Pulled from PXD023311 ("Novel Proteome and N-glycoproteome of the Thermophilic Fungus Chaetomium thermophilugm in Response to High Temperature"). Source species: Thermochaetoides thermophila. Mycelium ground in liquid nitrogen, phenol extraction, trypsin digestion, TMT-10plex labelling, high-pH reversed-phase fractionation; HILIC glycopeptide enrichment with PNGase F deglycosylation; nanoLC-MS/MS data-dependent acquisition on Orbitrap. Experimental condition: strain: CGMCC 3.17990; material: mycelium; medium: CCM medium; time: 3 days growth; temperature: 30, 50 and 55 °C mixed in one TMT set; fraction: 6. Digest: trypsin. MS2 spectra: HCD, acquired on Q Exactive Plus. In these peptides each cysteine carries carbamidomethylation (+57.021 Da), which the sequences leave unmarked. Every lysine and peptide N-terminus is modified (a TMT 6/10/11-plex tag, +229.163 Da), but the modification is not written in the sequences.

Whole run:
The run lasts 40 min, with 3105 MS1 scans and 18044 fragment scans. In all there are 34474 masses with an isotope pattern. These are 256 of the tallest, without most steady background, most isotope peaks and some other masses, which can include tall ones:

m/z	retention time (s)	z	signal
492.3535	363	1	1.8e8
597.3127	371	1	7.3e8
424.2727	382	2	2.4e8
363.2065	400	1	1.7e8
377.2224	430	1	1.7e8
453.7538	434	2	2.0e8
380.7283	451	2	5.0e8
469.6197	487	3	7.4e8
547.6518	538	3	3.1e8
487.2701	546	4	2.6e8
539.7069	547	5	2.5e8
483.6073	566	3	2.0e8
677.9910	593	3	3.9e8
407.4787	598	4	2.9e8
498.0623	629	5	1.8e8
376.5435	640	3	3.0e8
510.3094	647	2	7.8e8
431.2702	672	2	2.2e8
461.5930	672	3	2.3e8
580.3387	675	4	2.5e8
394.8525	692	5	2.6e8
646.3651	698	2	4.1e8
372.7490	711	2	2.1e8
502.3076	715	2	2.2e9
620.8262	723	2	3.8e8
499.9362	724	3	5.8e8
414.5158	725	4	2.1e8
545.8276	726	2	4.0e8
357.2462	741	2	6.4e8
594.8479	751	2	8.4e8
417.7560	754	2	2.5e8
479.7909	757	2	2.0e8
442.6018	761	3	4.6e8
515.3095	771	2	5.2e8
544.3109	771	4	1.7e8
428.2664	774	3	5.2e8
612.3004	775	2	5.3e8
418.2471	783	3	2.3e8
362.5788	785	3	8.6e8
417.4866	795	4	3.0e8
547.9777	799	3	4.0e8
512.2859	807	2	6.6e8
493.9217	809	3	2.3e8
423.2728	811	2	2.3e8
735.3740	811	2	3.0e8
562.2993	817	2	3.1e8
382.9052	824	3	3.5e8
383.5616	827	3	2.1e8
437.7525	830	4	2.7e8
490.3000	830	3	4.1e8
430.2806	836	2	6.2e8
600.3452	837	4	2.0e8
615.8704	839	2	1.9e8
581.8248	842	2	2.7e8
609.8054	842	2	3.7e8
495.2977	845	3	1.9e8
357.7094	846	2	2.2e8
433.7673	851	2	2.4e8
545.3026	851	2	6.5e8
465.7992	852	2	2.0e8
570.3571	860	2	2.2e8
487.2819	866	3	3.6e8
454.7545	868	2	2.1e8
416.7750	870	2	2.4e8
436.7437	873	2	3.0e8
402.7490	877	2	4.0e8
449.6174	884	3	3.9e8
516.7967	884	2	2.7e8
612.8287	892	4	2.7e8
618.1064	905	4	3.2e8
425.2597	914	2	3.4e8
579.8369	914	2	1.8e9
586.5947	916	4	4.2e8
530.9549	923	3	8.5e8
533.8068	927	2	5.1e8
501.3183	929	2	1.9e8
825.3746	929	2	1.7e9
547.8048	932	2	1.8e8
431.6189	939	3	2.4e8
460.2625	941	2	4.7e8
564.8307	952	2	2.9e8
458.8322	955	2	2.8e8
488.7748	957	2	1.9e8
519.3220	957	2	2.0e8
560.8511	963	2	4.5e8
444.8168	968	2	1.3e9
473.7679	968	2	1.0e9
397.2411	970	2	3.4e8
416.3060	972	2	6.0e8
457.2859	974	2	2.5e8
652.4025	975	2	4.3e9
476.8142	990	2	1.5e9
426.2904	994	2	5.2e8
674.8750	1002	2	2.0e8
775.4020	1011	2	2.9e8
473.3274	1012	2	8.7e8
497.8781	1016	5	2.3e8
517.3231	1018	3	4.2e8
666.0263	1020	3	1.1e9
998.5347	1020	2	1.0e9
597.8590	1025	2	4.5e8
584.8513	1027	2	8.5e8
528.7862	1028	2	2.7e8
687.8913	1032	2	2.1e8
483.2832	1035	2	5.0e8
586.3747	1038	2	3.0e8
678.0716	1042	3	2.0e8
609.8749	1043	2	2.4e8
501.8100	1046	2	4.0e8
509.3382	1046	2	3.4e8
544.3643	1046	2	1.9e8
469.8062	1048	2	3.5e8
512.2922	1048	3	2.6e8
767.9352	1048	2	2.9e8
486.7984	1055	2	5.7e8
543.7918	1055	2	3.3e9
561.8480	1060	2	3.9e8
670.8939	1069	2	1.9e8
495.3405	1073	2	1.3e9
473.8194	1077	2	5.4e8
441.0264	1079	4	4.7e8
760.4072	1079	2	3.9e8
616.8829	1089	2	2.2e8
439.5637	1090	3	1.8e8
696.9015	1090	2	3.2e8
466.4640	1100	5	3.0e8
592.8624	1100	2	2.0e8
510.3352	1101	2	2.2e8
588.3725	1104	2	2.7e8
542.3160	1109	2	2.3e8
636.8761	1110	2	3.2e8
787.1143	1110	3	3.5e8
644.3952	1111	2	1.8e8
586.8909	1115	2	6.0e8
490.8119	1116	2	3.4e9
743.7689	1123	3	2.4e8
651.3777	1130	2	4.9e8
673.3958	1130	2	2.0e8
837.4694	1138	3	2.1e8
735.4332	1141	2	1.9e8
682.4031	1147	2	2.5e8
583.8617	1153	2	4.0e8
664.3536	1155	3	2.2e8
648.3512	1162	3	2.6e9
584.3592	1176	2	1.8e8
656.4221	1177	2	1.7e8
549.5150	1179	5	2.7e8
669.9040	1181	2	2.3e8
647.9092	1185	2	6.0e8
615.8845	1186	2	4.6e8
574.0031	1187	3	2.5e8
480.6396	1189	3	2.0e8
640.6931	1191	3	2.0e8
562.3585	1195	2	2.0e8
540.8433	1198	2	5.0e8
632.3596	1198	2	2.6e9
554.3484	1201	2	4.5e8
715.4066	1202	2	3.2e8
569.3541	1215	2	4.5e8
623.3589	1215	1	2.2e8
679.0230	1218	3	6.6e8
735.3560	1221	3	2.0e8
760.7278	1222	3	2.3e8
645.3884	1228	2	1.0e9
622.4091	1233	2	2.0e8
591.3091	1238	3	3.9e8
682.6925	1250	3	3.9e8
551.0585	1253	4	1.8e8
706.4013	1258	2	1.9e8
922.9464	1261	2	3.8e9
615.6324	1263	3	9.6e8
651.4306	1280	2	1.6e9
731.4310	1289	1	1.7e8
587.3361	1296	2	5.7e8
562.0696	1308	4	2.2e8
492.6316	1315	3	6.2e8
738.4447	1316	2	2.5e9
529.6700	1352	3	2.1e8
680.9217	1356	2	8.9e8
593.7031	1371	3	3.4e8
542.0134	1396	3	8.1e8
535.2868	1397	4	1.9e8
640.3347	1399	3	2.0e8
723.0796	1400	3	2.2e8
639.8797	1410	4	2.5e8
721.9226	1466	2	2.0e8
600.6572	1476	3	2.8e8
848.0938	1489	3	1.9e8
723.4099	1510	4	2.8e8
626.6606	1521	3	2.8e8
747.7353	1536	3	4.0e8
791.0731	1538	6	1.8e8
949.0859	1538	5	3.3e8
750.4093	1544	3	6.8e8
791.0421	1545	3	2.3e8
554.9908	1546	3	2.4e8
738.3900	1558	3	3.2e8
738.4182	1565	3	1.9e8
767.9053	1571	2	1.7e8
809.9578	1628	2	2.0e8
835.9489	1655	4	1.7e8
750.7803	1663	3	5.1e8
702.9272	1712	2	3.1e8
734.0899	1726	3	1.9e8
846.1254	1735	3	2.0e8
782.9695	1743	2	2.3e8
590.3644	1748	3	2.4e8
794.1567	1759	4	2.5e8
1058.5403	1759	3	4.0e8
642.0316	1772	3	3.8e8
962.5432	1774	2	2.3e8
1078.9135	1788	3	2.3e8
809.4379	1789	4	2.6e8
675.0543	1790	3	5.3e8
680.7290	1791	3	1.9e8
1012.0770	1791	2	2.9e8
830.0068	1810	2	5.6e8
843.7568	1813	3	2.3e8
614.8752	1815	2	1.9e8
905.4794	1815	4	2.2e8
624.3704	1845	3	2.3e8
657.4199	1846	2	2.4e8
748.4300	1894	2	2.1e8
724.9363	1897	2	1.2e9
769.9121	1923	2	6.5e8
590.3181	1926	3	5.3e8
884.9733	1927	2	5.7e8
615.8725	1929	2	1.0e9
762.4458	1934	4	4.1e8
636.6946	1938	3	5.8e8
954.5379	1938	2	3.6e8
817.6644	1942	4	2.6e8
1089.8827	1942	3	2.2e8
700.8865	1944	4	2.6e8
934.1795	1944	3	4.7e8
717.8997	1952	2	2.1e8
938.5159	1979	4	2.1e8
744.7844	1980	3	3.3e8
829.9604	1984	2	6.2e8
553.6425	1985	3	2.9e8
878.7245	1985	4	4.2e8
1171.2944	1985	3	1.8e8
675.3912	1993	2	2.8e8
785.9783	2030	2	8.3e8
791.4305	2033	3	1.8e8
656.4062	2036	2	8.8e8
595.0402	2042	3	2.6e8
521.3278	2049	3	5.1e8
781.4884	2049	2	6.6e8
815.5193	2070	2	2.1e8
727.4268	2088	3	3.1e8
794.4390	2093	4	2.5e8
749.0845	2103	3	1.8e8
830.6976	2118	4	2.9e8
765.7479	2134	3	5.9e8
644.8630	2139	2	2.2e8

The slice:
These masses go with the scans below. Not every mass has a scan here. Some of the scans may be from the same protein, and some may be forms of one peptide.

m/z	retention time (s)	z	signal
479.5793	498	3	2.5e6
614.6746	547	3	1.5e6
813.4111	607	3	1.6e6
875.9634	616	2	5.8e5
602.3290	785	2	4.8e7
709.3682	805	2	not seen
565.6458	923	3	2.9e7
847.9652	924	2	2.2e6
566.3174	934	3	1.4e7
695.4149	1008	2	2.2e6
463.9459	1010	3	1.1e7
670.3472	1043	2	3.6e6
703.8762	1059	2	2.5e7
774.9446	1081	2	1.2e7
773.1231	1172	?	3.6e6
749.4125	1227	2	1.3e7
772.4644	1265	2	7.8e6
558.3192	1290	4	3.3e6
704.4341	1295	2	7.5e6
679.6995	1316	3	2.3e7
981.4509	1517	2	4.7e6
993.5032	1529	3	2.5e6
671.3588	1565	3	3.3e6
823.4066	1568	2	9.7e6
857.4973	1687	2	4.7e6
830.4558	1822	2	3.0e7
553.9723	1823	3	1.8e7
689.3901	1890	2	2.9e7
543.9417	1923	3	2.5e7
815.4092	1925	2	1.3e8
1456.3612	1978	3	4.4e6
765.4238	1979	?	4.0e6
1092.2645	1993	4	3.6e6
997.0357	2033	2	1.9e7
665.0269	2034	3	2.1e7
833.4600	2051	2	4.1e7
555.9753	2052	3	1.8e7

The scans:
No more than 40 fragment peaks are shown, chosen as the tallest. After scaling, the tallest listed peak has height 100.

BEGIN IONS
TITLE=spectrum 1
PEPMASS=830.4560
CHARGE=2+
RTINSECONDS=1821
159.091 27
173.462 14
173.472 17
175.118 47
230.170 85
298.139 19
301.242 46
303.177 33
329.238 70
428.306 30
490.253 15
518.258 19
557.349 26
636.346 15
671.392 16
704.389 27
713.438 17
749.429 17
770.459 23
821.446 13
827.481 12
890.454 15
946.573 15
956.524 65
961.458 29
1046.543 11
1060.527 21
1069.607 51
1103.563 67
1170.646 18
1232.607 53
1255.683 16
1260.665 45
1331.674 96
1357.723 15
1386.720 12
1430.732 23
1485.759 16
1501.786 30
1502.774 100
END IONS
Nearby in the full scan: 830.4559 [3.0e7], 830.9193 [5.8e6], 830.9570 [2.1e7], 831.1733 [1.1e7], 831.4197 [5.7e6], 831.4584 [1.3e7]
Peak labels:
ion	m/z
y1 +R	175.118
y5	704.389
y7 +GE	890.454
y9 +GV	1046.543
y10 +G	1103.563
y11 +E	1232.607
y12 +V	1331.674
b1 +V	329.238
b2 +V	428.306
b3 +E	557.349
b5 +GG	671.392
b6 +V	770.459
b7 +G	827.481
b8 +E	956.524
b9 +I	1069.607
b10 +W	1255.683
b11 +M	1386.720
a1	301.242
prec-18^2+	821.446
Imm-W	159.091
tag ion	230.170
Match: VVEGGVGEIWMVR
How sure: 99%

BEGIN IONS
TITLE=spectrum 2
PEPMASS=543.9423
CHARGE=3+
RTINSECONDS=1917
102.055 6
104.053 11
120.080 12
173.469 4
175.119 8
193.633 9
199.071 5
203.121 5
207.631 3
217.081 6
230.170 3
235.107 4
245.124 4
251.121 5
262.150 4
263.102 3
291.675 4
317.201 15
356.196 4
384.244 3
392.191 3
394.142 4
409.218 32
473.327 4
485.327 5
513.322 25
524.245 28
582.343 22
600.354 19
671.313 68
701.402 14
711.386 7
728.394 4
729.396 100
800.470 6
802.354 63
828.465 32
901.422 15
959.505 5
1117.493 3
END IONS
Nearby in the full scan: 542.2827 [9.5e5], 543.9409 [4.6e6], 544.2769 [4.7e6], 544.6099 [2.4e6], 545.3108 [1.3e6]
Peak labels:
ion	m/z
y1 +R	175.119
y2 +S	262.150
y3 +F	409.218
y4 +D	524.245
y5 +F	671.313
y6 +M	802.354
y7 +V	901.422
y9 +SE	1117.493
b1 +S	317.201
b3 +PV	513.322
b4 +S	600.354
b5 +E	729.396
b6 +V	828.465
b7 +M	959.505
y2-17	245.124
y3-17	392.191
b4-18	582.343
b5-18	711.386
a3	485.327
a5	701.402
a6	800.470
int. SE-18	199.071
int. SE	217.081
int. FS	235.107
int. FD	263.102
int. MFD	394.142
Imm-E	102.055
Imm-M	104.053
Imm-F	120.080
tag ion	230.170
Match: SPVSEVMFDFSR
How sure: 99%

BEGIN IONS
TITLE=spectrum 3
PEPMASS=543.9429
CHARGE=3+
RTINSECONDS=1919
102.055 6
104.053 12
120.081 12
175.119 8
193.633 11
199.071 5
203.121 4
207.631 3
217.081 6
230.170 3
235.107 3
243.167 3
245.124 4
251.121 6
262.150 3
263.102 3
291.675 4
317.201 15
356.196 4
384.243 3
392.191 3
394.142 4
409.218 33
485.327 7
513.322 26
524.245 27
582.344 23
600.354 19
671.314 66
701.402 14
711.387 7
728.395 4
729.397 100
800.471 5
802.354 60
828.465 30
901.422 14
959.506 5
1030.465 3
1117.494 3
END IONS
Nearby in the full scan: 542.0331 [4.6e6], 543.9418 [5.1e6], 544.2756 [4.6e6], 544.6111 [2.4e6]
Same precursor as scan 2 and at about the same time. The peaks in common include scan 2's y1, y2, y3, y4, y5, y6, y7 and y9.
Peak labels:
ion	m/z
y1 +R	175.119
y2 +S	262.150
y3 +F	409.218
y4 +D	524.245
y5 +F	671.314
y6 +M	802.354
y7 +V	901.422
y8 +E	1030.465
y9 +S	1117.494
b1 +S	317.201
b3 +PV	513.322
b4 +S	600.354
b5 +E	729.397
b6 +V	828.465
b7 +M	959.506
y2-17	245.124
y3-17	392.191
b4-18	582.344
b5-18	711.387
a3	485.327
a5	701.402
a6	800.471
int. SE-18	199.071
int. SE	217.081
int. FS	235.107
int. FD	263.102
int. MFD	394.142
Imm-E	102.055
Imm-M	104.053
Imm-F	120.081
tag ion	230.170
Match: SPVSEVMFDFSR
How sure: 99%

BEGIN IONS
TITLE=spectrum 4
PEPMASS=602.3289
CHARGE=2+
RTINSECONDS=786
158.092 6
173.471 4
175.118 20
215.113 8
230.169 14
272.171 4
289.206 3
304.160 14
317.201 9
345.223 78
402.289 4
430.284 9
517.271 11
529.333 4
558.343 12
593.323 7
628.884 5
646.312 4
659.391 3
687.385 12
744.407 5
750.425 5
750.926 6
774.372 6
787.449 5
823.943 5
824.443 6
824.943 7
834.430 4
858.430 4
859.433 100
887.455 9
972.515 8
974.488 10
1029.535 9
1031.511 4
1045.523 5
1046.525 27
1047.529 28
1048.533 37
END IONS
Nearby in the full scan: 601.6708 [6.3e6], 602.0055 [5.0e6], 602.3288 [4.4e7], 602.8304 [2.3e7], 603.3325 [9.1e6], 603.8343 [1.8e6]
Peak labels:
ion	m/z
y1 +R	175.118
y3 +IG	345.223
y5 +GD	517.271
y6 +E	646.312
y7 +Q	774.372
y8 +L	887.455
b1 +S	317.201
b2 +L	430.284
b3 +Q	558.343
b4 +E	687.385
b5 +G	744.407
b6 +D	859.433
b7 +I	972.515
b8 +G	1029.535
y1-17	158.092
y2-17	215.113
a1	289.206
a2	402.289
a4	659.391
prec-18^2+	593.323
tag ion	230.169
Match: SLQEGDIGR
How sure: 99%

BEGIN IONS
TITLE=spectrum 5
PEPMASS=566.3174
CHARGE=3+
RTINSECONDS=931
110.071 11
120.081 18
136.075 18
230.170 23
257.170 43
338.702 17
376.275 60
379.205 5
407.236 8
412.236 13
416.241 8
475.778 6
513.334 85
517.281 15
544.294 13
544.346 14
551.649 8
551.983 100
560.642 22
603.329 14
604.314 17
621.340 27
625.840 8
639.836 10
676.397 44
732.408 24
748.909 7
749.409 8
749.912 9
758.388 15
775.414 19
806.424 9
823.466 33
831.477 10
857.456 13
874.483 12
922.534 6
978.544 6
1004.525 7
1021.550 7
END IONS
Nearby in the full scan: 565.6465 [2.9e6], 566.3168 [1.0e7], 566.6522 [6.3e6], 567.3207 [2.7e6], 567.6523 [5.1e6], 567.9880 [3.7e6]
Peak labels:
ion	m/z
y1 +K	376.275
y2 +H	513.334
y2^2+	257.170
y3 +Y	676.397
y3^2+	338.702
y6 +DVN	1004.525
b6	806.424
Imm-H	110.071
Imm-Y	136.075
tag ion	230.170
Match: AGVAYDVNYHK via the M+2 peak
How sure: 95%

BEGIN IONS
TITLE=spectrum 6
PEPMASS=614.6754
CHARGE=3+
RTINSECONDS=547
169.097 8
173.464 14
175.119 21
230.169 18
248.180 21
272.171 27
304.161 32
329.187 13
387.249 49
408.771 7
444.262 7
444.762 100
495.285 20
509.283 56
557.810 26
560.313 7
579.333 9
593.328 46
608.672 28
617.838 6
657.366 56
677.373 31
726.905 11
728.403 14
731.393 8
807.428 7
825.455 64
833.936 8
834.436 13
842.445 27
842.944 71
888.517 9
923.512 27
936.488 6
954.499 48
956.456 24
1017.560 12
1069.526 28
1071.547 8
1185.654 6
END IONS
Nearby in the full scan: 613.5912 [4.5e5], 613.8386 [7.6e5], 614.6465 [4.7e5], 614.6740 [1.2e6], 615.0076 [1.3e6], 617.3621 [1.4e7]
Peak labels:
ion	m/z
y1 +R	175.119
y5	560.313
y6 +P	657.366
y6^2+	329.187
y7 +A	728.403
y8 +P	825.455
y9 +E	954.499
y10 +D	1069.526
b3^2+ +KAD	387.249
b4 +D	888.517
b4^2+	444.762
b5 +E	1017.560
b5^2+	509.283
b6^2+ +P	557.810
b7 +A	1185.654
b7^2+	593.328
b9^2+ +PA	677.373
b10^2+ +V	726.905
y9-18	936.488
prec-18^3+	608.672
int. PA	169.097
tag ion	230.169
Match: KADDEPAPAVQSR
How sure: 99%

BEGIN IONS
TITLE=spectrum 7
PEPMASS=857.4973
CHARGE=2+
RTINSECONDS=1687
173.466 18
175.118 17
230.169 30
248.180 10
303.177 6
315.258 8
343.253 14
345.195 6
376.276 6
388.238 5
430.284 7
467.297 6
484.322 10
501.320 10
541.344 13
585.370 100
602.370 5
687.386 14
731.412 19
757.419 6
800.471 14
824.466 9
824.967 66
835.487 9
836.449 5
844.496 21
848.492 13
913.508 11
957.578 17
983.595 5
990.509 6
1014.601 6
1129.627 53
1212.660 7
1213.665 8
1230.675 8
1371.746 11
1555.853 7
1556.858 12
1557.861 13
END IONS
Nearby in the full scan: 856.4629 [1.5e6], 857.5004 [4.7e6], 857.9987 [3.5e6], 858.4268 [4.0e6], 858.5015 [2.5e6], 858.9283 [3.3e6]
Peak labels:
ion	m/z
y1 +R	175.118
y4 +PLV	484.322
y5 +T	585.370
y7 +GN[Deamidated]	757.419
y11	1213.665
y13 +SA	1371.746
b1 +L	343.253
b2 +S	430.284
b3 +A	501.320
b4 +T	602.370
b5 +E	731.412
b6 +L	844.496
b7 +I	957.578
b8 +G	1014.601
b9 +N[Deamidated]	1129.627
b10 +T	1230.675
y4-17	467.297
b10-18	1212.660
a1	315.258
prec-18^2+	848.492
tag ion	230.169
Match: LSATELIGN[Deamidated]TPLVR
How sure: 99%

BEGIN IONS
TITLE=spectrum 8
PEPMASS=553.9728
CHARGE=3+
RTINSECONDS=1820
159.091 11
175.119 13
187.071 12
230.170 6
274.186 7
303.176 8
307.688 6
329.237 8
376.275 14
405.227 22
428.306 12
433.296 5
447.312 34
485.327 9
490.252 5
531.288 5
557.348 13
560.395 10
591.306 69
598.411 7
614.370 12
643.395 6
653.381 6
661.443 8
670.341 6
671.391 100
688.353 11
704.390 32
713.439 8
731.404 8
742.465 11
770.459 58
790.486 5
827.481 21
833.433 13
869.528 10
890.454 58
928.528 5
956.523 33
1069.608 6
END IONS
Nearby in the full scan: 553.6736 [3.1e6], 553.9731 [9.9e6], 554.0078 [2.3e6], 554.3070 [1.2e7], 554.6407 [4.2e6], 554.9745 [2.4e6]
Same neutral mass as scan 1, in a different charge state and at about the same time. Recurring here: scan 1's b5, b6, b7, b8, b9, y1, y5 and y7.
Peak labels:
ion	m/z
y1 +R	175.119
y2 +V	274.186
y3 +M	405.227
y4 +W	591.306
y5 +I	704.390
y6 +E	833.433
y7 +G	890.454
b1 +V	329.237
b2 +V	428.306
b3 +E	557.348
b4 +G	614.370
b5 +G	671.391
b6 +V	770.459
b7 +G	827.481
b8 +E	956.523
b9 +I	1069.608
b5-18	653.381
a5	643.395
a6	742.465
a8	928.528
int. EG	187.071
Imm-W	159.091
tag ion	230.170
Match: VVEGGVGEIWMVR
How sure: 99%

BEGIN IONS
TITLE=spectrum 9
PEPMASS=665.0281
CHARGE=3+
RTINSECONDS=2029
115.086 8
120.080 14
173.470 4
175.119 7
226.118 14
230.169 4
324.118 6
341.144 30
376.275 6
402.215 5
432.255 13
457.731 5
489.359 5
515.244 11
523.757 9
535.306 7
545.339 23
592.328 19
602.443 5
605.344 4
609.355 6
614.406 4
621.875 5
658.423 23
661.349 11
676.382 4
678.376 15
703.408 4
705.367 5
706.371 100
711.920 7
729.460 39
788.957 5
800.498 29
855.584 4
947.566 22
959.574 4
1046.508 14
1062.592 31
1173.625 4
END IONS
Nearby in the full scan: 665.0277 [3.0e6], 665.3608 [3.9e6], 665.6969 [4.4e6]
Peak labels:
ion	m/z
y1 +R	175.119
y4 +SAV	432.255
y5 +I	545.339
y6 +I	658.423
y7 +A	729.460
y8 +A	800.498
y9 +F	947.566
y10 +D	1062.592
b3 +GTF	535.306
b4 +G	592.328
b5 +N	706.371
b8 +PQD	1046.508
y11-17	1173.625
a5	678.376
int. PQ	226.118
int. PQD	341.144
Imm-F	120.080
tag ion	230.169
Match: GTFGNPQDFAAIISAVR
How sure: 99%

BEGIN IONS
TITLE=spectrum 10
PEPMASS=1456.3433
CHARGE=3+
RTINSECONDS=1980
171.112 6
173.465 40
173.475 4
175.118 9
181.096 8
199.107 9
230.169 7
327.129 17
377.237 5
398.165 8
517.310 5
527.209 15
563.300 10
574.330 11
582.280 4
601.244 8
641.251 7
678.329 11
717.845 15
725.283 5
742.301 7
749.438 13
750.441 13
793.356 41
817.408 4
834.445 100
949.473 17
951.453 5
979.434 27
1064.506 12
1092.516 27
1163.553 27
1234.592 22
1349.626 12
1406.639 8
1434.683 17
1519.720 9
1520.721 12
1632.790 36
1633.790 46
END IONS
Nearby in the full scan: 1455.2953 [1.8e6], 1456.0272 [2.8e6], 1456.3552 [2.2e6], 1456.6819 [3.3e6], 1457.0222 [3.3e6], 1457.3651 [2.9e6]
Peak labels:
ion	m/z
y1 +R	175.118
y5	517.310
y6 +G	574.330
y8 +PY	834.445
y9 +D	949.473
y10 +D	1064.506
y14	1434.683
y14^2+	717.845
b1 +F	377.237
b3 +AD	563.300
b4 +D	678.329
b5 +D	793.356
b6 +W	979.434
b7 +L	1092.516
b8 +A	1163.553
b9 +A	1234.592
b10 +N[Deamidated]	1349.626
b11 +G	1406.639
b12 +L	1519.720
int. GL	171.112
int. PT-18	181.096
int. PT	199.107
int. PND	327.129
int. PNDA	398.165
int. PNDAE	527.209
int. PTATDD	601.244
int. PNDAEN	641.251
tag ion	230.169
b12 isotope	1520.721
Match: FADDDWLAAN[Deamidated]GLLPNDAENTSSSVPTPTATDDPYGGATIR via the M+1 peak
How sure: 90%

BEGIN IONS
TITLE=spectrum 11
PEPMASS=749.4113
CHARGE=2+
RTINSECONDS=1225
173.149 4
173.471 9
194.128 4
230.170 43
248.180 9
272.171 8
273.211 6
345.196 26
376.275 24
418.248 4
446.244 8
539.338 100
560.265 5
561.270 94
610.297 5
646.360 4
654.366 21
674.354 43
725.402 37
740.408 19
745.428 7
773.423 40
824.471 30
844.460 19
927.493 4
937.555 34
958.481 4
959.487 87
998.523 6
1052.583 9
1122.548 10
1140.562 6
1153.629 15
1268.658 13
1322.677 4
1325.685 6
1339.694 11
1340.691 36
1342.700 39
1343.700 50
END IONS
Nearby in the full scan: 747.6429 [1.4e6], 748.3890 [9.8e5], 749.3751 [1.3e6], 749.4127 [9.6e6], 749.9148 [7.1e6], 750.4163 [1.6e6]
Peak labels:
ion	m/z
y1 +K	376.275
y2 +Y	539.338
y3 +D	654.366
y4 +A	725.402
y5 +V	824.471
y6 +I	937.555
y7 +D	1052.583
y8 +T	1153.629
b1 +D	345.196
b2 +T	446.244
b3 +D	561.270
b4 +I	674.354
b5 +V	773.423
b6 +A	844.460
b7 +D	959.487
b8 +Y	1122.548
a2	418.248
a4	646.360
a5	745.428
prec-18^2+	740.408
tag ion	230.170
Match: DTDIVADYK
How sure: 99%

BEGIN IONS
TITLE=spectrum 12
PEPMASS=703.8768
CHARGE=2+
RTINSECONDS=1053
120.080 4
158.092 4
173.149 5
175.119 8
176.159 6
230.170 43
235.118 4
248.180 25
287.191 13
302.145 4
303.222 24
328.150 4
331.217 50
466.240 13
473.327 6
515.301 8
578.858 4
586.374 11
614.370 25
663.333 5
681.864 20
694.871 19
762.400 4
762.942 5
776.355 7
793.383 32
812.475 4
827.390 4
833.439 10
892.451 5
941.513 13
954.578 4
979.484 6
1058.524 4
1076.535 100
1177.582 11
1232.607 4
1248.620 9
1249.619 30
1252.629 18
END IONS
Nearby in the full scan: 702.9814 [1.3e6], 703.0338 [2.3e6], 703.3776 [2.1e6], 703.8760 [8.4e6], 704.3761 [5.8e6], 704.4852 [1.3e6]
Peak labels:
ion	m/z
y1 +R	175.119
y4 +FSG	466.240
y7 +PTE	793.383
y8 +V	892.451
y9 +S	979.484
y10 +P	1076.535
b1 +T	331.217
b3 +PS	515.301
b4 +V	614.370
b6 +PT	812.475
b7 +E	941.513
y1-17	158.092
y3-17	302.145
y7-17	776.355
y10-18	1058.524
a1	303.222
a4	586.374
prec-18^2+	694.871
int. PTE	328.150
Imm-F	120.080
tag ion	230.170
Match: TPSVPTEFSGR
How sure: 99%

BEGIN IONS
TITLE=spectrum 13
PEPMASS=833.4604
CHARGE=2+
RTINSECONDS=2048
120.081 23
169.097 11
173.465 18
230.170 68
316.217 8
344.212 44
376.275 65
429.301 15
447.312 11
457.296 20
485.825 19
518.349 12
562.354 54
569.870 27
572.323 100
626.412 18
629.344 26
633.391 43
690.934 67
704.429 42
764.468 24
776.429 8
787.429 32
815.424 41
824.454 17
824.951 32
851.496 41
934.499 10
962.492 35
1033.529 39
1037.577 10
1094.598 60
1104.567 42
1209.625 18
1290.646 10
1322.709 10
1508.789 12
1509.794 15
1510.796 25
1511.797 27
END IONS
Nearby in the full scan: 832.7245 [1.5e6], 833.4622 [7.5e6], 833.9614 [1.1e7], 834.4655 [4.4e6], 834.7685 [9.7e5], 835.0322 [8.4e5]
Peak labels:
ion	m/z
y1 +K	376.275
y2 +W	562.354
y3 +A	633.391
y4 +A	704.429
y5 +F	851.496
y6 +W	1037.577
y7 +G	1094.598
y8 +D	1209.625
y9 +L	1322.709
b1 +N	344.212
b2 +L	457.296
b3 +D	572.323
b4 +G	629.344
b5 +W	815.424
b6 +F	962.492
b7 +A	1033.529
b8 +A	1104.567
b9 +W	1290.646
a1	316.217
a2	429.301
a5	787.429
a6	934.499
prec-18^2+	824.454
prec-17^2+	824.951
Imm-F	120.081
tag ion	230.170
Match: NLDGWFAAWK
How sure: 99%

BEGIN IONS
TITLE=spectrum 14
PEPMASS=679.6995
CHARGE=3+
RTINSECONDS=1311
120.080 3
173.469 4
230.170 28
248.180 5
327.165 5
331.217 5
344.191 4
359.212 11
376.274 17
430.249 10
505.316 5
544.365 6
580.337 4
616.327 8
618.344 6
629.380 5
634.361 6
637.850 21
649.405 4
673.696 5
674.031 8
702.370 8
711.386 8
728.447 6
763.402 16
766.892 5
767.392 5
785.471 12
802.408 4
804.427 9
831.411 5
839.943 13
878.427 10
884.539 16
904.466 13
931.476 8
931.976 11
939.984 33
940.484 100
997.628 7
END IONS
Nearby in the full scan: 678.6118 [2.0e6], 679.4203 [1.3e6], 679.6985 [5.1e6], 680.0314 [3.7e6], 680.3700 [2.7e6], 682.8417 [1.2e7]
Peak labels:
ion	m/z
y1 +K	376.274
y2 +E	505.316
y3 +E	634.361
y4 +E	763.402
y5 +D	878.427
y6^2+ +K	618.344
y7^2+ +W	711.386
y8^2+ +W	804.427
y9^2+ +A	839.943
b1 +E	359.212
b2 +A	430.249
b3 +W	616.327
b4 +W	802.408
b5^2+ +K	580.337
b6^2+ +D	637.850
b7^2+ +E	702.370
b8^2+ +E	766.892
b9^2+ +E	831.411
a1	331.217
prec-18^3+	673.696
tag ion	230.170
prec-18^3+ isotope	674.031
b8^2+ isotope	767.392
Match: EAWWKDEEEK
How sure: 99%

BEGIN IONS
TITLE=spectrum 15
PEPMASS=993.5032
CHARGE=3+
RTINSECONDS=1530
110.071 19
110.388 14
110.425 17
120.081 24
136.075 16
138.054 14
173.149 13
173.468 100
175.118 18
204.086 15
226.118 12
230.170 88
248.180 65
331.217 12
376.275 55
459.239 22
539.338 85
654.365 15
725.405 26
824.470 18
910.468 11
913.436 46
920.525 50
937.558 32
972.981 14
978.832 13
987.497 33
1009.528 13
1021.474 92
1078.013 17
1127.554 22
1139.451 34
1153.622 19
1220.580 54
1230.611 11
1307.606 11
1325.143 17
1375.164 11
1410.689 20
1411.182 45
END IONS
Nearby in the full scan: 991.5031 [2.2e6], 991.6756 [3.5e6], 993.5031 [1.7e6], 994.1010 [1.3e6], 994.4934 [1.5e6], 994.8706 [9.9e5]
Relative to scan 11, this peptide measures about 1480.68 Da heavier. The peaks in common include that scan's y1, y2, y3, y4, y5, y6 and y8.
Peak labels:
ion	m/z
y1 +K	376.275
y2 +Y	539.338
y3 +D	654.365
y4 +A	725.405
y5 +V	824.470
y6 +I	937.558
y8 +TD	1153.622
y12^2+	920.525
y17^2+	1230.611
b1 +T	331.217
b8	1139.451
b12^2+	913.436
b14^2+ +TD	1021.474
b15^2+ +I	1078.013
b16^2+ +V	1127.554
b18^2+ +AD	1220.580
prec-18^3+	987.497
Imm-Y	136.075
tag ion	230.170
Match: TGMSCEEDLTKDTDIVADYK
How sure: 99%

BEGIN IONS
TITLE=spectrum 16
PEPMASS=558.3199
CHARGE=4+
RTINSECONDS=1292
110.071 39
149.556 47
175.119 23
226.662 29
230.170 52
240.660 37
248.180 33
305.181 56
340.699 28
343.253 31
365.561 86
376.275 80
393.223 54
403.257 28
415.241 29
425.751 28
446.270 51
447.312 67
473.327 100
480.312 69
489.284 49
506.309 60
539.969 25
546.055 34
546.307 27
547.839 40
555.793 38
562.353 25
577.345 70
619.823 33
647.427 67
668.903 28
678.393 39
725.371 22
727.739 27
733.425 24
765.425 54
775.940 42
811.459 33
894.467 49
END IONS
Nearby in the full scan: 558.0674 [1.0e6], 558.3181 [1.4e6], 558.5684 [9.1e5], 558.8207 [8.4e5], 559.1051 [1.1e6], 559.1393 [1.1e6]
Peak labels:
ion	m/z
y1 +R	175.119
y3 +FA	393.223
y4 +L	506.309
y5 +A	577.345
y6 +T	678.393
y7 +S	765.425
y8 +E	894.467
y12^2+	775.940
y13^2+ +A	811.459
b1 +L	343.253
b2 +H	480.312
b2^2+	240.660
b3^2+ +E	305.181
b4^2+ +A	340.699
b6^2+ +GK	547.839
b6^3+	365.561
b7^3+ +L	403.257
b8^2+ +E	668.903
b8^3+	446.270
b9^2+ +E	733.425
b9^3+	489.284
Imm-H	110.071
tag ion	230.170
Match: LHEAGKLEESTALFAR
How sure: 99%

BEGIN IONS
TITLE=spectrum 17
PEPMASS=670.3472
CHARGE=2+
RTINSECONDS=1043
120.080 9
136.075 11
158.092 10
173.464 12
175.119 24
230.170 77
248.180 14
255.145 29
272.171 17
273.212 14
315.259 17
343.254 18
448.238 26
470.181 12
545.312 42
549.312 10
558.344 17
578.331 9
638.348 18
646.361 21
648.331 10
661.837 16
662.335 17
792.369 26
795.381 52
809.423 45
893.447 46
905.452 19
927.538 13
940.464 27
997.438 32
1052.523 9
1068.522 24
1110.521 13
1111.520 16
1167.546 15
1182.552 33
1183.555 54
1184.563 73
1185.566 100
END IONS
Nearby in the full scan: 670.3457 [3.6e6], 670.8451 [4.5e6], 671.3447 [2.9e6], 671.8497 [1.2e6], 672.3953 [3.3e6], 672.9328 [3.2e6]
Peak labels:
ion	m/z
y1 +R	175.119
y2 +P	272.171
y6	795.381
y8 +SD	997.438
b1 +L	343.254
b3 +SD	545.312
b4 +T	646.361
b5 +Y	809.423
b6 +M	940.464
b7 +Q	1068.522
y1-17	158.092
y2-17	255.145
a1	315.259
prec-17^2+	661.837
Imm-Y	136.075
tag ion	230.170
prec-17^2+ isotope	662.335
Match: LSDTYMQPR
How sure: 99%

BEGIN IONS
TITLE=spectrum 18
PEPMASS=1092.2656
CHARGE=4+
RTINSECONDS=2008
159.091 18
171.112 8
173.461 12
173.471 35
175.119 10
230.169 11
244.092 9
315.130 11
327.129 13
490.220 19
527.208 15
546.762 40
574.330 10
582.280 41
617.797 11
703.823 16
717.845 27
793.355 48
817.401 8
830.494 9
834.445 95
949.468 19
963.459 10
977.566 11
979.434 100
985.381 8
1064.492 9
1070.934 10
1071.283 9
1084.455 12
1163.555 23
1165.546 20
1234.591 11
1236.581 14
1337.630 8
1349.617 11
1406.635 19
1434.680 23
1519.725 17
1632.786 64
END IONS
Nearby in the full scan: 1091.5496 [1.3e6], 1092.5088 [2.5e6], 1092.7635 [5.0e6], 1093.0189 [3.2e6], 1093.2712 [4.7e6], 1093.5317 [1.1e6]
Peak labels:
ion	m/z
y1 +R	175.119
y6	574.330
y8 +PY	834.445
y9 +D	949.468
y10 +D	1064.492
y11 +T	1165.546
y12 +A	1236.581
y13 +T	1337.630
y14 +P	1434.680
y14^2+	717.845
b5	793.355
b6 +W	979.434
b8 +LA	1163.555
b9 +A	1234.591
b10 +N[Deamidated]	1349.617
b11 +G	1406.635
b12 +L	1519.725
int. GL	171.112
int. EN	244.092
int. AEN	315.130
int. PND	327.129
int. PNDAE	527.208
Imm-W	159.091
tag ion	230.169
Match: FADDDWLAAN[Deamidated]GLLPNDAENTSSSVPTPTATDDPYGGATIR
How sure: 90%

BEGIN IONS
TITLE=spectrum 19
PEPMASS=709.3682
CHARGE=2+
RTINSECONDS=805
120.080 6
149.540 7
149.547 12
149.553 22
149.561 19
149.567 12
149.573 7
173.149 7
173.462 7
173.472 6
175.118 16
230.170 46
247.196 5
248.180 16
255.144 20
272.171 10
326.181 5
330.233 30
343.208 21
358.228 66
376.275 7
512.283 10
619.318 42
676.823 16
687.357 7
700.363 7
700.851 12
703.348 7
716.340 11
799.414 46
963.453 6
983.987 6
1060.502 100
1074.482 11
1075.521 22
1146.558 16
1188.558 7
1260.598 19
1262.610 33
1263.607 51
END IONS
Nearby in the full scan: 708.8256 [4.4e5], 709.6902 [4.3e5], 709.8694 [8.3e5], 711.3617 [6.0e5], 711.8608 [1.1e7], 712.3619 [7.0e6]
Peak labels:
ion	m/z
y1 +R	175.118
y2 +P	272.171
y3 +A	343.208
y5 +FE	619.318
y8 +TQD	963.453
y9 +P	1060.502
b1 +Q	358.228
b5	799.414
b7 +FE	1075.521
b8 +A	1146.558
y2-17	255.144
y3-17	326.181
y6-18	716.340
a1	330.233
prec-18^2+	700.363
prec-17^2+	700.851
Imm-F	120.080
tag ion	230.170
Match: QPTQDFEAPR
How sure: 99%

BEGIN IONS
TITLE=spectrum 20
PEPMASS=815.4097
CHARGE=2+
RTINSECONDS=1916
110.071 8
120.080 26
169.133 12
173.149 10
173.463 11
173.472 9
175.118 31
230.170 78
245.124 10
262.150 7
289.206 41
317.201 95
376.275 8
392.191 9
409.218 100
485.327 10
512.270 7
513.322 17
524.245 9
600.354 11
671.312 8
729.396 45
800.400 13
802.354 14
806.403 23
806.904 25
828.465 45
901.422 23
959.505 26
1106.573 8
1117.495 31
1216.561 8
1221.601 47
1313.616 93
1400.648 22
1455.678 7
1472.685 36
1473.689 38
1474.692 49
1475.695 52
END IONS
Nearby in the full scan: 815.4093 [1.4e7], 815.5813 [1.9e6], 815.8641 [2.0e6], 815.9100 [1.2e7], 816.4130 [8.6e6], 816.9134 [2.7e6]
The same neutral mass as scan 2, in a different charge state and at about the same time. Recurring here: that scan's y1, y2, y3, y4, y5, y6, y7 and y9.
Peak labels:
ion	m/z
y1 +R	175.118
y2 +S	262.150
y3 +F	409.218
y4 +D	524.245
y5 +F	671.312
y6 +M	802.354
y7 +V	901.422
y9 +SE	1117.495
y10 +V	1216.561
y11 +P	1313.616
b1 +S	317.201
b3 +PV	513.322
b4 +S	600.354
b5 +E	729.396
b6 +V	828.465
b7 +M	959.505
b8 +F	1106.573
b9 +D	1221.601
y2-17	245.124
y3-17	392.191
a1	289.206
a3	485.327
prec-18^2+	806.403
int. PVSEV	512.270
Imm-F	120.080
tag ion	230.170
prec-18^2+ isotope	806.904
Match: SPVSEVMFDFSR
How sure: 99%

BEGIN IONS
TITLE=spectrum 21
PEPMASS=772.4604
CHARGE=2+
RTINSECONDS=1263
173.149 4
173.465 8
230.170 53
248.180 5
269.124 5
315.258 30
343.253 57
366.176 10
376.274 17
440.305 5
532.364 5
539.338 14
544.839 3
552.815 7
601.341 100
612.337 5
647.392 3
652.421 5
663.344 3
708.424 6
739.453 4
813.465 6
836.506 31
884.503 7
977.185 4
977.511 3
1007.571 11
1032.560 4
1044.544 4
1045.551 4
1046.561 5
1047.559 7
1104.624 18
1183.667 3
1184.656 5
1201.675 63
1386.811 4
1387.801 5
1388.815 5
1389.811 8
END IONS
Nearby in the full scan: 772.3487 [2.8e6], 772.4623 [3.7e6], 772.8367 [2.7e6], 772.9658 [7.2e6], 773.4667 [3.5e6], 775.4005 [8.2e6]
Peak labels:
ion	m/z
y1 +K	376.274
y2 +Y	539.338
y3 +L	652.421
y4 +S	739.453
y5 +P	836.506
y7 +GN	1007.571
y8 +P	1104.624
y8^2+	552.815
y9 +P	1201.675
y9^2+	601.341
b1 +L	343.253
b2 +P	440.305
b5 +PGN	708.424
y9-18	1183.667
y9-17	1184.656
a1	315.258
int. PGN	269.124
int. PPGN	366.176
tag ion	230.170
Match: LPPGNPSLYK
How sure: 90%

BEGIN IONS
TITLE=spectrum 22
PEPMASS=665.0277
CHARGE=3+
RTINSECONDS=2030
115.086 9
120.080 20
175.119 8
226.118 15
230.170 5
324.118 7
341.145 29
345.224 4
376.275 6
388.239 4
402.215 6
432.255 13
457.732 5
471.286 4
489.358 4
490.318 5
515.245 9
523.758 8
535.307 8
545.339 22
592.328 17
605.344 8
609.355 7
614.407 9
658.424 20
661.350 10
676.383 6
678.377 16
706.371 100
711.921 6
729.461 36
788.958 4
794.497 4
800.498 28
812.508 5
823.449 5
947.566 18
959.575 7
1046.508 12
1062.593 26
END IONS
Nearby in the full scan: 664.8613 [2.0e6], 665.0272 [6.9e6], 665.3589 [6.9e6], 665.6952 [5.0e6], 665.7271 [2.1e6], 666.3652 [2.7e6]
The same precursor as scan 9 and at about the same time. Shared peaks include that scan's y1, y4, y5, y6, y7, y8, y9 and y10.
Peak labels:
ion	m/z
y1 +R	175.119
y3 +AV	345.224
y4 +S	432.255
y5 +I	545.339
y6 +I	658.424
y7 +A	729.461
y8 +A	800.498
y9 +F	947.566
y10 +D	1062.593
b2 +GT	388.239
b3 +F	535.307
b4 +G	592.328
b5 +N	706.371
b8 +PQD	1046.508
a5	678.377
int. PQ	226.118
int. PQD	341.145
Imm-F	120.080
tag ion	230.170
Match: GTFGNPQDFAAIISAVR
How sure: 99%

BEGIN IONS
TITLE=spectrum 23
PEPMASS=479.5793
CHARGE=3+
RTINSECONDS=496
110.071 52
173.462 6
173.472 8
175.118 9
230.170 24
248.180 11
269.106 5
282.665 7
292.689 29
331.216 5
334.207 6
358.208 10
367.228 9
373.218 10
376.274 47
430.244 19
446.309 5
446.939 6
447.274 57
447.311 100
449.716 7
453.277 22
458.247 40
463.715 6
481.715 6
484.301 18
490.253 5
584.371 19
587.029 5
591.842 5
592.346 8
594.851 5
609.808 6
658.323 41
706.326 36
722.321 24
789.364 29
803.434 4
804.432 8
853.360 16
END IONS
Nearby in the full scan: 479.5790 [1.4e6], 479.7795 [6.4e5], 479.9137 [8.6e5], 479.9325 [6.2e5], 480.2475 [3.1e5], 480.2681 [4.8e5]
Peak labels:
ion	m/z
y1 +K	376.274
y2 +A	447.311
y3 +H	584.371
y3^2+	292.689
b2 +EM	490.253
b4 +TD	706.326
b5 +M[Oxidation]	853.360
b5-64	789.364
a1	331.216
prec-64^3+	458.247
Imm-H	110.071
tag ion	230.170
Match: EMTDM[Oxidation]HAK
How sure: 60%
Other contenders: EM[Oxidation]TDMHAK - 40%
Positional isomers that this scan does not fully resolve.

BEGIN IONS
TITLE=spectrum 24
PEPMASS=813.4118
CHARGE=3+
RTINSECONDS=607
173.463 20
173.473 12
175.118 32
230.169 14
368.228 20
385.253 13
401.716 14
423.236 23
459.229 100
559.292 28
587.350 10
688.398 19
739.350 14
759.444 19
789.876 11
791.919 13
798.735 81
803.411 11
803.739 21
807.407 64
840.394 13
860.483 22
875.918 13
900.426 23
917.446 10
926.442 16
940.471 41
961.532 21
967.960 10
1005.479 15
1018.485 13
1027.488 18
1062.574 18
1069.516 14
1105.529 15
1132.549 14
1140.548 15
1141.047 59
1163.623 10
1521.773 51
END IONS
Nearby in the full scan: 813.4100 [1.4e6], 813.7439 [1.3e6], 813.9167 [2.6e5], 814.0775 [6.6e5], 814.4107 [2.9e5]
Peak labels:
ion	m/z
y1 +R	175.118
y3 +PL	385.253
y5 +TT	587.350
y6 +T	688.398
y8 +TA	860.483
y9 +T	961.532
y10 +T	1062.574
y11 +T	1163.623
y15	1521.773
y18^2+ +SRD	940.471
y20^2+ +EE	1069.516
b3 +AEE	559.292
b5^2+ +SR	401.716
b6 +D	917.446
b6^2+	459.229
b12^2+	739.350
b13^2+ +T	789.876
b14^2+ +T	840.394
b15^2+ +A	875.918
b16^2+ +T	926.442
b18^2+ +TT	1027.488
b20^2+ +PL	1132.549
y3-17	368.228
b6-17	900.426
b17-18^2+	967.960
b18-18^2+	1018.485
prec-18^3+	807.407
tag ion	230.169
Match: AEESRDPSSSTTTTATTTPLR
How sure: 99%

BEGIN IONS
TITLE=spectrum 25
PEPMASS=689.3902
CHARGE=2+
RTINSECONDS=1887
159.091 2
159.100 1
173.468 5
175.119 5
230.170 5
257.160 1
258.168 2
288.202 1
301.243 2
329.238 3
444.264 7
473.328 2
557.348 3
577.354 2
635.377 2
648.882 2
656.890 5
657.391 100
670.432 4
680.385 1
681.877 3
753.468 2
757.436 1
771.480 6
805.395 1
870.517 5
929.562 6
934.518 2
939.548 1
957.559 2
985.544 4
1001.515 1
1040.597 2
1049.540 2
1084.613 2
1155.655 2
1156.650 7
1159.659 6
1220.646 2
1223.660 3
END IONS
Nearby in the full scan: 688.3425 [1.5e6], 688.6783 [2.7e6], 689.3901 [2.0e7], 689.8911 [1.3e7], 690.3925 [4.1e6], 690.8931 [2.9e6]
Peak labels:
ion	m/z
y1 +R	175.119
y7	934.518
y8 +D	1049.540
b1 +V	329.238
b2 +D	444.264
b3 +L	557.348
b4 +L	670.432
b5 +T	771.480
b6 +W	957.559
y2-17	257.160
y6-64	757.436
y7-64	870.517
y8-64	985.544
b5-18	753.468
b6-18	939.548
b7-64	1040.597
a1	301.243
a6	929.562
prec-64^2+	657.391
prec-18^2+	680.385
Imm-W	159.091
tag ion	230.170
Match: VDLLTWM[Oxidation]VR
How sure: 99%

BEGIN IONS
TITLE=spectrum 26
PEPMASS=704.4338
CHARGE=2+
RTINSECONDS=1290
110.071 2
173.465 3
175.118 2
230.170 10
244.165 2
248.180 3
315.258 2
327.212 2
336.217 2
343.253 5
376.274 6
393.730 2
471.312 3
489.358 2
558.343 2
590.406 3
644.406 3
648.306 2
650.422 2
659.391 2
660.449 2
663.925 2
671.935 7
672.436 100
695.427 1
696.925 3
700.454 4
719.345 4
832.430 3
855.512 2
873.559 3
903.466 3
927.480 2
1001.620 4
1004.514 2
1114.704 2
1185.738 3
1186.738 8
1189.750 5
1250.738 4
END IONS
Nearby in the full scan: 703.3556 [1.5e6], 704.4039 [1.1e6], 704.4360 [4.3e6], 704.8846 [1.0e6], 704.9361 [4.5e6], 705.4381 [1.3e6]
Peak labels:
ion	m/z
y1 +K	376.274
y2 +L	489.358
y3 +T	590.406
b1 +L	343.253
b2 +Q	471.312
b3 +S	558.343
y6-64	873.559
y7-64	1001.620
b6-64	855.512
a1	315.258
prec-64^2+	672.436
prec-18^2+	695.427
tag ion	230.170
Match: LQSM[Oxidation]ITLK
How sure: 90%

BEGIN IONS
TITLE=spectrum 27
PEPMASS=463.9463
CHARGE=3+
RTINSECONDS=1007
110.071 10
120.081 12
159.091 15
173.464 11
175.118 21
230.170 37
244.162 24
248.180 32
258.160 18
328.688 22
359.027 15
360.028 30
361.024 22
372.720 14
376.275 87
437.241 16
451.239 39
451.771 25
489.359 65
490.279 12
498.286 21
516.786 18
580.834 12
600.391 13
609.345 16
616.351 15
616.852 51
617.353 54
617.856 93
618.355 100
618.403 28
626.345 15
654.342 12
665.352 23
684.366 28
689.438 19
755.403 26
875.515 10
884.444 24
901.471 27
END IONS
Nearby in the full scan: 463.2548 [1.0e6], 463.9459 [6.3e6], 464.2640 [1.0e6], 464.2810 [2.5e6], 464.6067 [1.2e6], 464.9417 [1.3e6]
Peak labels:
ion	m/z
y1 +K	376.275
y2 +I	489.359
y3 +E	618.403
y4 +A	689.438
y5 +W	875.515
b2^2+ +RE	258.160
b5 +WAE	901.471
b5^2+	451.239
y3-18	600.391
b2-17	498.286
b3-17	684.366
b4-17	755.403
b5-17	884.444
Imm-W	159.091
tag ion	230.170
Match: REWAEIK
How sure: 99%

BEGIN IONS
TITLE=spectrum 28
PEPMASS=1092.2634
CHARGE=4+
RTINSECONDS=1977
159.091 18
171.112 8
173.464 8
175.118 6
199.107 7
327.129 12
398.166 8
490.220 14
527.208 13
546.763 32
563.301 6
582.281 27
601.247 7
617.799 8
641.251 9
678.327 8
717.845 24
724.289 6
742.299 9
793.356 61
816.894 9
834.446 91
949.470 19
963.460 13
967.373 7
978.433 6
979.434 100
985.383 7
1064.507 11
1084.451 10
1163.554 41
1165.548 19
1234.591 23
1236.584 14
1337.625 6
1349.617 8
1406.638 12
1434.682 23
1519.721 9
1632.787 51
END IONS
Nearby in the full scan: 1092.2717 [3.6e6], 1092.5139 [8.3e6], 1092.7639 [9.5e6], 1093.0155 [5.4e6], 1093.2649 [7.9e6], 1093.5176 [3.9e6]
The same precursor as scan 18. The peaks in common include that scan's y8, y9, y10, y11, y12, y13, y14 and y14^2+.
Peak labels:
ion	m/z
y1 +R	175.118
y8	834.446
y9 +D	949.470
y10 +D	1064.507
y11 +T	1165.548
y12 +A	1236.584
y13 +T	1337.625
y14 +P	1434.682
y14^2+	717.845
y16^2+ +PT	816.894
b3 +FAD	563.301
b4 +D	678.327
b5 +D	793.356
b6 +W	979.434
b8 +LA	1163.554
b9 +A	1234.591
b10 +N[Deamidated]	1349.617
b11 +G	1406.638
b12 +L	1519.721
int. GL	171.112
int. PT	199.107
int. PND	327.129
int. PNDA	398.166
int. PNDAE	527.208
int. PTATDD	601.247
int. PNDAEN	641.251
Imm-W	159.091
Match: FADDDWLAAN[Deamidated]GLLPNDAENTSSSVPTPTATDDPYGGATIR
How sure: 90%

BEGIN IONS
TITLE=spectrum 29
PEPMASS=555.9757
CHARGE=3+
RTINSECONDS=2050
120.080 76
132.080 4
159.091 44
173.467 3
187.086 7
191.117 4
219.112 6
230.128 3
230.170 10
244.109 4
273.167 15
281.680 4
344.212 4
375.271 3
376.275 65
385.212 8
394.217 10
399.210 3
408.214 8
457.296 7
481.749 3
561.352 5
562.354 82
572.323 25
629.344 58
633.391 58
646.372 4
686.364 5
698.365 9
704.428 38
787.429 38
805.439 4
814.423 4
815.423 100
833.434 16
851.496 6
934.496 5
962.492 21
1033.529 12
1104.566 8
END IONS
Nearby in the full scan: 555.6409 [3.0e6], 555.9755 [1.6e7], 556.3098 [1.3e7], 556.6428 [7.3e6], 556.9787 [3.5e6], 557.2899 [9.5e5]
Same neutral mass as scan 13, in a different charge state and at about the same time. The peaks in common include that scan's b6, b7, b8, y1, y2, y3, y4 and y5.
Peak labels:
ion	m/z
y1 +K	376.275
y2 +W	562.354
y2^2+	281.680
y3 +A	633.391
y4 +A	704.428
y5 +F	851.496
b1 +N	344.212
b2 +L	457.296
b3 +D	572.323
b4 +G	629.344
b5 +W	815.423
b6 +F	962.492
b7 +A	1033.529
b8 +A	1104.566
y2-17^2+	273.167
a5	787.429
a6	934.496
int. FA-28	191.117
int. FA	219.112
int. GW	244.109
Imm-F	120.080
Imm-W	159.091
tag ion	230.170
Match: NLDGWFAAWK
How sure: 99%

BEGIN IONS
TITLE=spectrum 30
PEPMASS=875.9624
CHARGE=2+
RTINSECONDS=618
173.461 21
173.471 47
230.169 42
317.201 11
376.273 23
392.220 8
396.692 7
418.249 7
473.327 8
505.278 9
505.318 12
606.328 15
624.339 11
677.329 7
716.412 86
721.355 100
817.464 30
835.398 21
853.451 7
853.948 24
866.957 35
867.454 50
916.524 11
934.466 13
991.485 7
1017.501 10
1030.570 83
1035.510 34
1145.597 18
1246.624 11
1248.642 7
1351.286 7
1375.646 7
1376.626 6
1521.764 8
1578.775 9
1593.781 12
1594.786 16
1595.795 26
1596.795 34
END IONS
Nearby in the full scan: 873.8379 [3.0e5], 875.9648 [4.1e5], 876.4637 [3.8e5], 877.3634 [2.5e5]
Peak labels:
ion	m/z
y1 +K	376.273
y2 +E	505.318
y4 +PN	716.412
y5 +T	817.464
y6 +V	916.524
y7 +N	1030.570
y8 +N[Deamidated]	1145.597
b1 +S	317.201
b2 +T	418.249
b3 +S	505.278
b4 +T	606.328
b5 +N[Deamidated]	721.355
b6 +N	835.398
b7 +V	934.466
b8 +T	1035.510
b11 +PNE	1375.646
b8-18	1017.501
prec-18^2+	866.957
prec-17^2+	867.454
tag ion	230.169
Match: STSTN[Deamidated]NVTPNEK
How sure: 99%

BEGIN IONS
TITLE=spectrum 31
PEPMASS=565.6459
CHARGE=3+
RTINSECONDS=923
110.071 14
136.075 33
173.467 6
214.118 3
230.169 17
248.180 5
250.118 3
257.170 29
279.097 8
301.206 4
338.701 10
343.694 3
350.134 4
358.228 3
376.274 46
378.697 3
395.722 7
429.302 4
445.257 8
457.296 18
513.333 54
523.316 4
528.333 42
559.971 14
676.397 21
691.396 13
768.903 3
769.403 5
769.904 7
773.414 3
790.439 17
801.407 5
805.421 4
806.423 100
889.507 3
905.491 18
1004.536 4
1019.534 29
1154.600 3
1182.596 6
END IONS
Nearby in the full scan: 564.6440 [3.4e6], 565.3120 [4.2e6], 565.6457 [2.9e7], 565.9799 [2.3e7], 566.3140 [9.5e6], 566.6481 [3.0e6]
Peak labels:
ion	m/z
y1 +K	376.274
y2 +H	513.333
y2^2+	257.170
y3 +Y	676.397
y3^2+	338.701
y4 +N	790.439
y4^2+	395.722
y5 +V	889.507
y5^2+	445.257
y6 +D	1004.536
b1 +A	301.206
b2 +G	358.228
b3 +V	457.296
b4 +A	528.333
b5 +Y	691.396
b6 +D	806.423
b7 +V	905.491
b8 +N	1019.534
b9 +Y	1182.596
y4-17	773.414
a3	429.302
a9	1154.600
prec-17^3+	559.971
int. VN	214.118
int. YD	279.097
int. AYD	350.134
Imm-H	110.071
Imm-Y	136.075
tag ion	230.169
Match: AGVAYDVNYHK
How sure: 99%

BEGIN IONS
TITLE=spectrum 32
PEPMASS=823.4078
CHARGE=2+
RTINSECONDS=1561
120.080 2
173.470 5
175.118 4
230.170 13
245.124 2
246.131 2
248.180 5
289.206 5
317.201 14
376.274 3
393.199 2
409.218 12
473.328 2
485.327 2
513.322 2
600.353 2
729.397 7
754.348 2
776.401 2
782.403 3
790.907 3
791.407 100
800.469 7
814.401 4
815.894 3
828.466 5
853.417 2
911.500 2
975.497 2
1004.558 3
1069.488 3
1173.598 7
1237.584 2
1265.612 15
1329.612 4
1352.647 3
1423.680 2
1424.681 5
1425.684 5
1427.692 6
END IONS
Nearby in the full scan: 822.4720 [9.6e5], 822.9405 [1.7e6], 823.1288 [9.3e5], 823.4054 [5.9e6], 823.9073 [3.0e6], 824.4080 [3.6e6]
Relative to scan 3, the neutral mass is about 15.99 Da heavier. Shared peaks include that scan's b1, b3, b4, b5, b6, y1 and y3. Moved by the same mass: that scan's b7 to 975.497.
Peak labels:
ion	m/z
y1 +R	175.118
y3 +FS	409.218
y11	1329.612
b1 +S	317.201
b3 +PV	513.322
b4 +S	600.353
b5 +E	729.397
b6 +V	828.466
b7 +M[Oxidation]	975.497
b9 +FD	1237.584
y2-17	245.124
y6-64	754.348
y7-64	853.417
y9-64	1069.488
y11-64	1265.612
b7-64	911.500
b9-64	1173.598
a1	289.206
a3	485.327
a6	800.469
prec-64^2+	791.407
prec-18^2+	814.401
Imm-F	120.080
tag ion	230.170
Match: SPVSEVM[Oxidation]FDFSR
How sure: 99%

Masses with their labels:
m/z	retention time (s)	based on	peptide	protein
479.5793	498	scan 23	EMTDM[Oxidation]HAK (site uncertain)	GTPase-activating protein for-like protein (G0S5U0)
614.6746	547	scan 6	KADDEPAPAVQSR	Uncharacterized protein (G0RZL7)
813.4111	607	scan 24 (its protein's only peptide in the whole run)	AEESRDPSSSTTTTATTTPLR	Actin-related protein (G0RYN1) (rests on one peptide)
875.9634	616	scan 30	STSTN[Deamidated]NVTPNEK	GTPase-activating protein for-like protein (G0S5U0)
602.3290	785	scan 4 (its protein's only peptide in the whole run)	SLQEGDIGR	Nucleolar protein 56 (G0S2U4) (rests on one peptide)
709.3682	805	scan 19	QPTQDFEAPR	GTPase-activating protein for-like protein (G0S5U0)
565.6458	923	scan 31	AGVAYDVNYHK	Peptide hydrolase (G0RYX4)
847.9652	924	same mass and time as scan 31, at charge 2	AGVAYDVNYHK	Peptide hydrolase (G0RYX4)
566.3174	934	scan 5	AGVAYDVNYHK via the M+2 peak	Peptide hydrolase (G0RYX4)
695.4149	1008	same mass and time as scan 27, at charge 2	REWAEIK	Alpha-1,4 glucan phosphorylase (G0S3W5)
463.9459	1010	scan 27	REWAEIK	Alpha-1,4 glucan phosphorylase (G0S3W5)
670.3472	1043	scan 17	LSDTYMQPR	GTPase-activating protein for-like protein (G0S5U0)
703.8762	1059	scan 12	TPSVPTEFSGR	Peptide hydrolase (G0RYX4)
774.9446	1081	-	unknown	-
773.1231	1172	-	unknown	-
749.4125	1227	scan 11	DTDIVADYK	Ceramide very long chain fatty acid hydroxylase (G0RYJ8)
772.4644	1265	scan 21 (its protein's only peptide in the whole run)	LPPGNPSLYK	Dolichyl-phosphate-mannose--protein mannosyltransferase (G0S039) (rests on one peptide)
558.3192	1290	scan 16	LHEAGKLEESTALFAR	Uncharacterized protein (G0RZL7)
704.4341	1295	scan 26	LQSM[Oxidation]ITLK	Peptide hydrolase (G0RYX4)
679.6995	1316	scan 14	EAWWKDEEEK	N-acetyltransferase domain-containing protein (G0S9P8)
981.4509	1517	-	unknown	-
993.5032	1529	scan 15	TGMSCEEDLTKDTDIVADYK	Ceramide very long chain fatty acid hydroxylase (G0RYJ8)
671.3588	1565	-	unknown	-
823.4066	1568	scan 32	SPVSEVM[Oxidation]FDFSR	Cystathionine beta-synthase (G0S402)
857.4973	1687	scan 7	LSATELIGN[Deamidated]TPLVR	Cystathionine beta-synthase (G0S402)
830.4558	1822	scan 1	VVEGGVGEIWMVR	N-acetyltransferase domain-containing protein (G0S9P8)
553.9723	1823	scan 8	VVEGGVGEIWMVR	N-acetyltransferase domain-containing protein (G0S9P8)
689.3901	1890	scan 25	VDLLTWM[Oxidation]VR	Cystathionine beta-synthase (G0S402)
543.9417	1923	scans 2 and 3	SPVSEVMFDFSR	Cystathionine beta-synthase (G0S402)
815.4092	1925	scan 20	SPVSEVMFDFSR	Cystathionine beta-synthase (G0S402)
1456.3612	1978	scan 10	FADDDWLAAN[Deamidated]GLLPNDAENTSSSVPTPTATDDPYGGATIR via the M+1 peak	Cystathionine beta-synthase (G0S402)
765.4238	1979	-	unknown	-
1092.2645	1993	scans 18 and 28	FADDDWLAAN[Deamidated]GLLPNDAENTSSSVPTPTATDDPYGGATIR	Cystathionine beta-synthase (G0S402)
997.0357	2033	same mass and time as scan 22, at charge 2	GTFGNPQDFAAIISAVR	Alpha-1,4 glucan phosphorylase (G0S3W5)
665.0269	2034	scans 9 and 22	GTFGNPQDFAAIISAVR	Alpha-1,4 glucan phosphorylase (G0S3W5)
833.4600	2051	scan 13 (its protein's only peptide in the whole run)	NLDGWFAAWK	Eukaryotic translation initiation factor 3 subunit M (G0SBP8) (rests on one peptide)
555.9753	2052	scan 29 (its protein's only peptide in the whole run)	NLDGWFAAWK	Eukaryotic translation initiation factor 3 subunit M (G0SBP8) (rests on one peptide)

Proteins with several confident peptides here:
- Scans 1, 8 and 14: 2 peptides of N-acetyltransferase domain-containing protein (CTHT_0046660, G0S9P8, Chaetomium thermophilum). These scans cover residues 109-118 and 230-242 of its 244 residues.
- Scans 2, 3, 7, 10, 18, 20, 25, 28 and 32: 4 peptides of Cystathionine beta-synthase (CTHT_0022050, G0S402, Chaetomium thermophilum). These scans cover residues 23-36, 333-372, 437-448 and 520-528 of its 532 residues.
- Scans 5, 12, 26 and 31: 3 peptides of Peptide hydrolase (CTHT_0000910, G0RYX4, Chaetomium thermophilum). These scans cover residues 37-44, 377-387 and 423-433 of its 509 residues.
- Scans 6 and 16: 2 peptides of Uncharacterized protein (CTHT_0003400, G0RZL7, Chaetomium thermophilum). These scans cover residues 10-22 and 211-226 of its 374 residues.
- Scans 9, 22 and 27: 2 peptides of Alpha-1,4 glucan phosphorylase (CTHT_0039120, G0S3W5, Chaetomium thermophilum). These scans cover residues 582-588 and 800-816 of its 885 residues.
- Scans 11 and 15: 2 peptides of Ceramide very long chain fatty acid hydroxylase (CTHT_0006950, G0RYJ8, Chaetomium thermophilum). These scans cover residues 106-125 of its 368 residues.
- Scans 17, 19, 23 and 30: 4 peptides of GTPase-activating protein for-like protein (CTHT_0033600, G0S5U0, Chaetomium thermophilum). These scans cover residues 317-326, 421-429, 859-870 and 1052-1059 of its 1077 residues.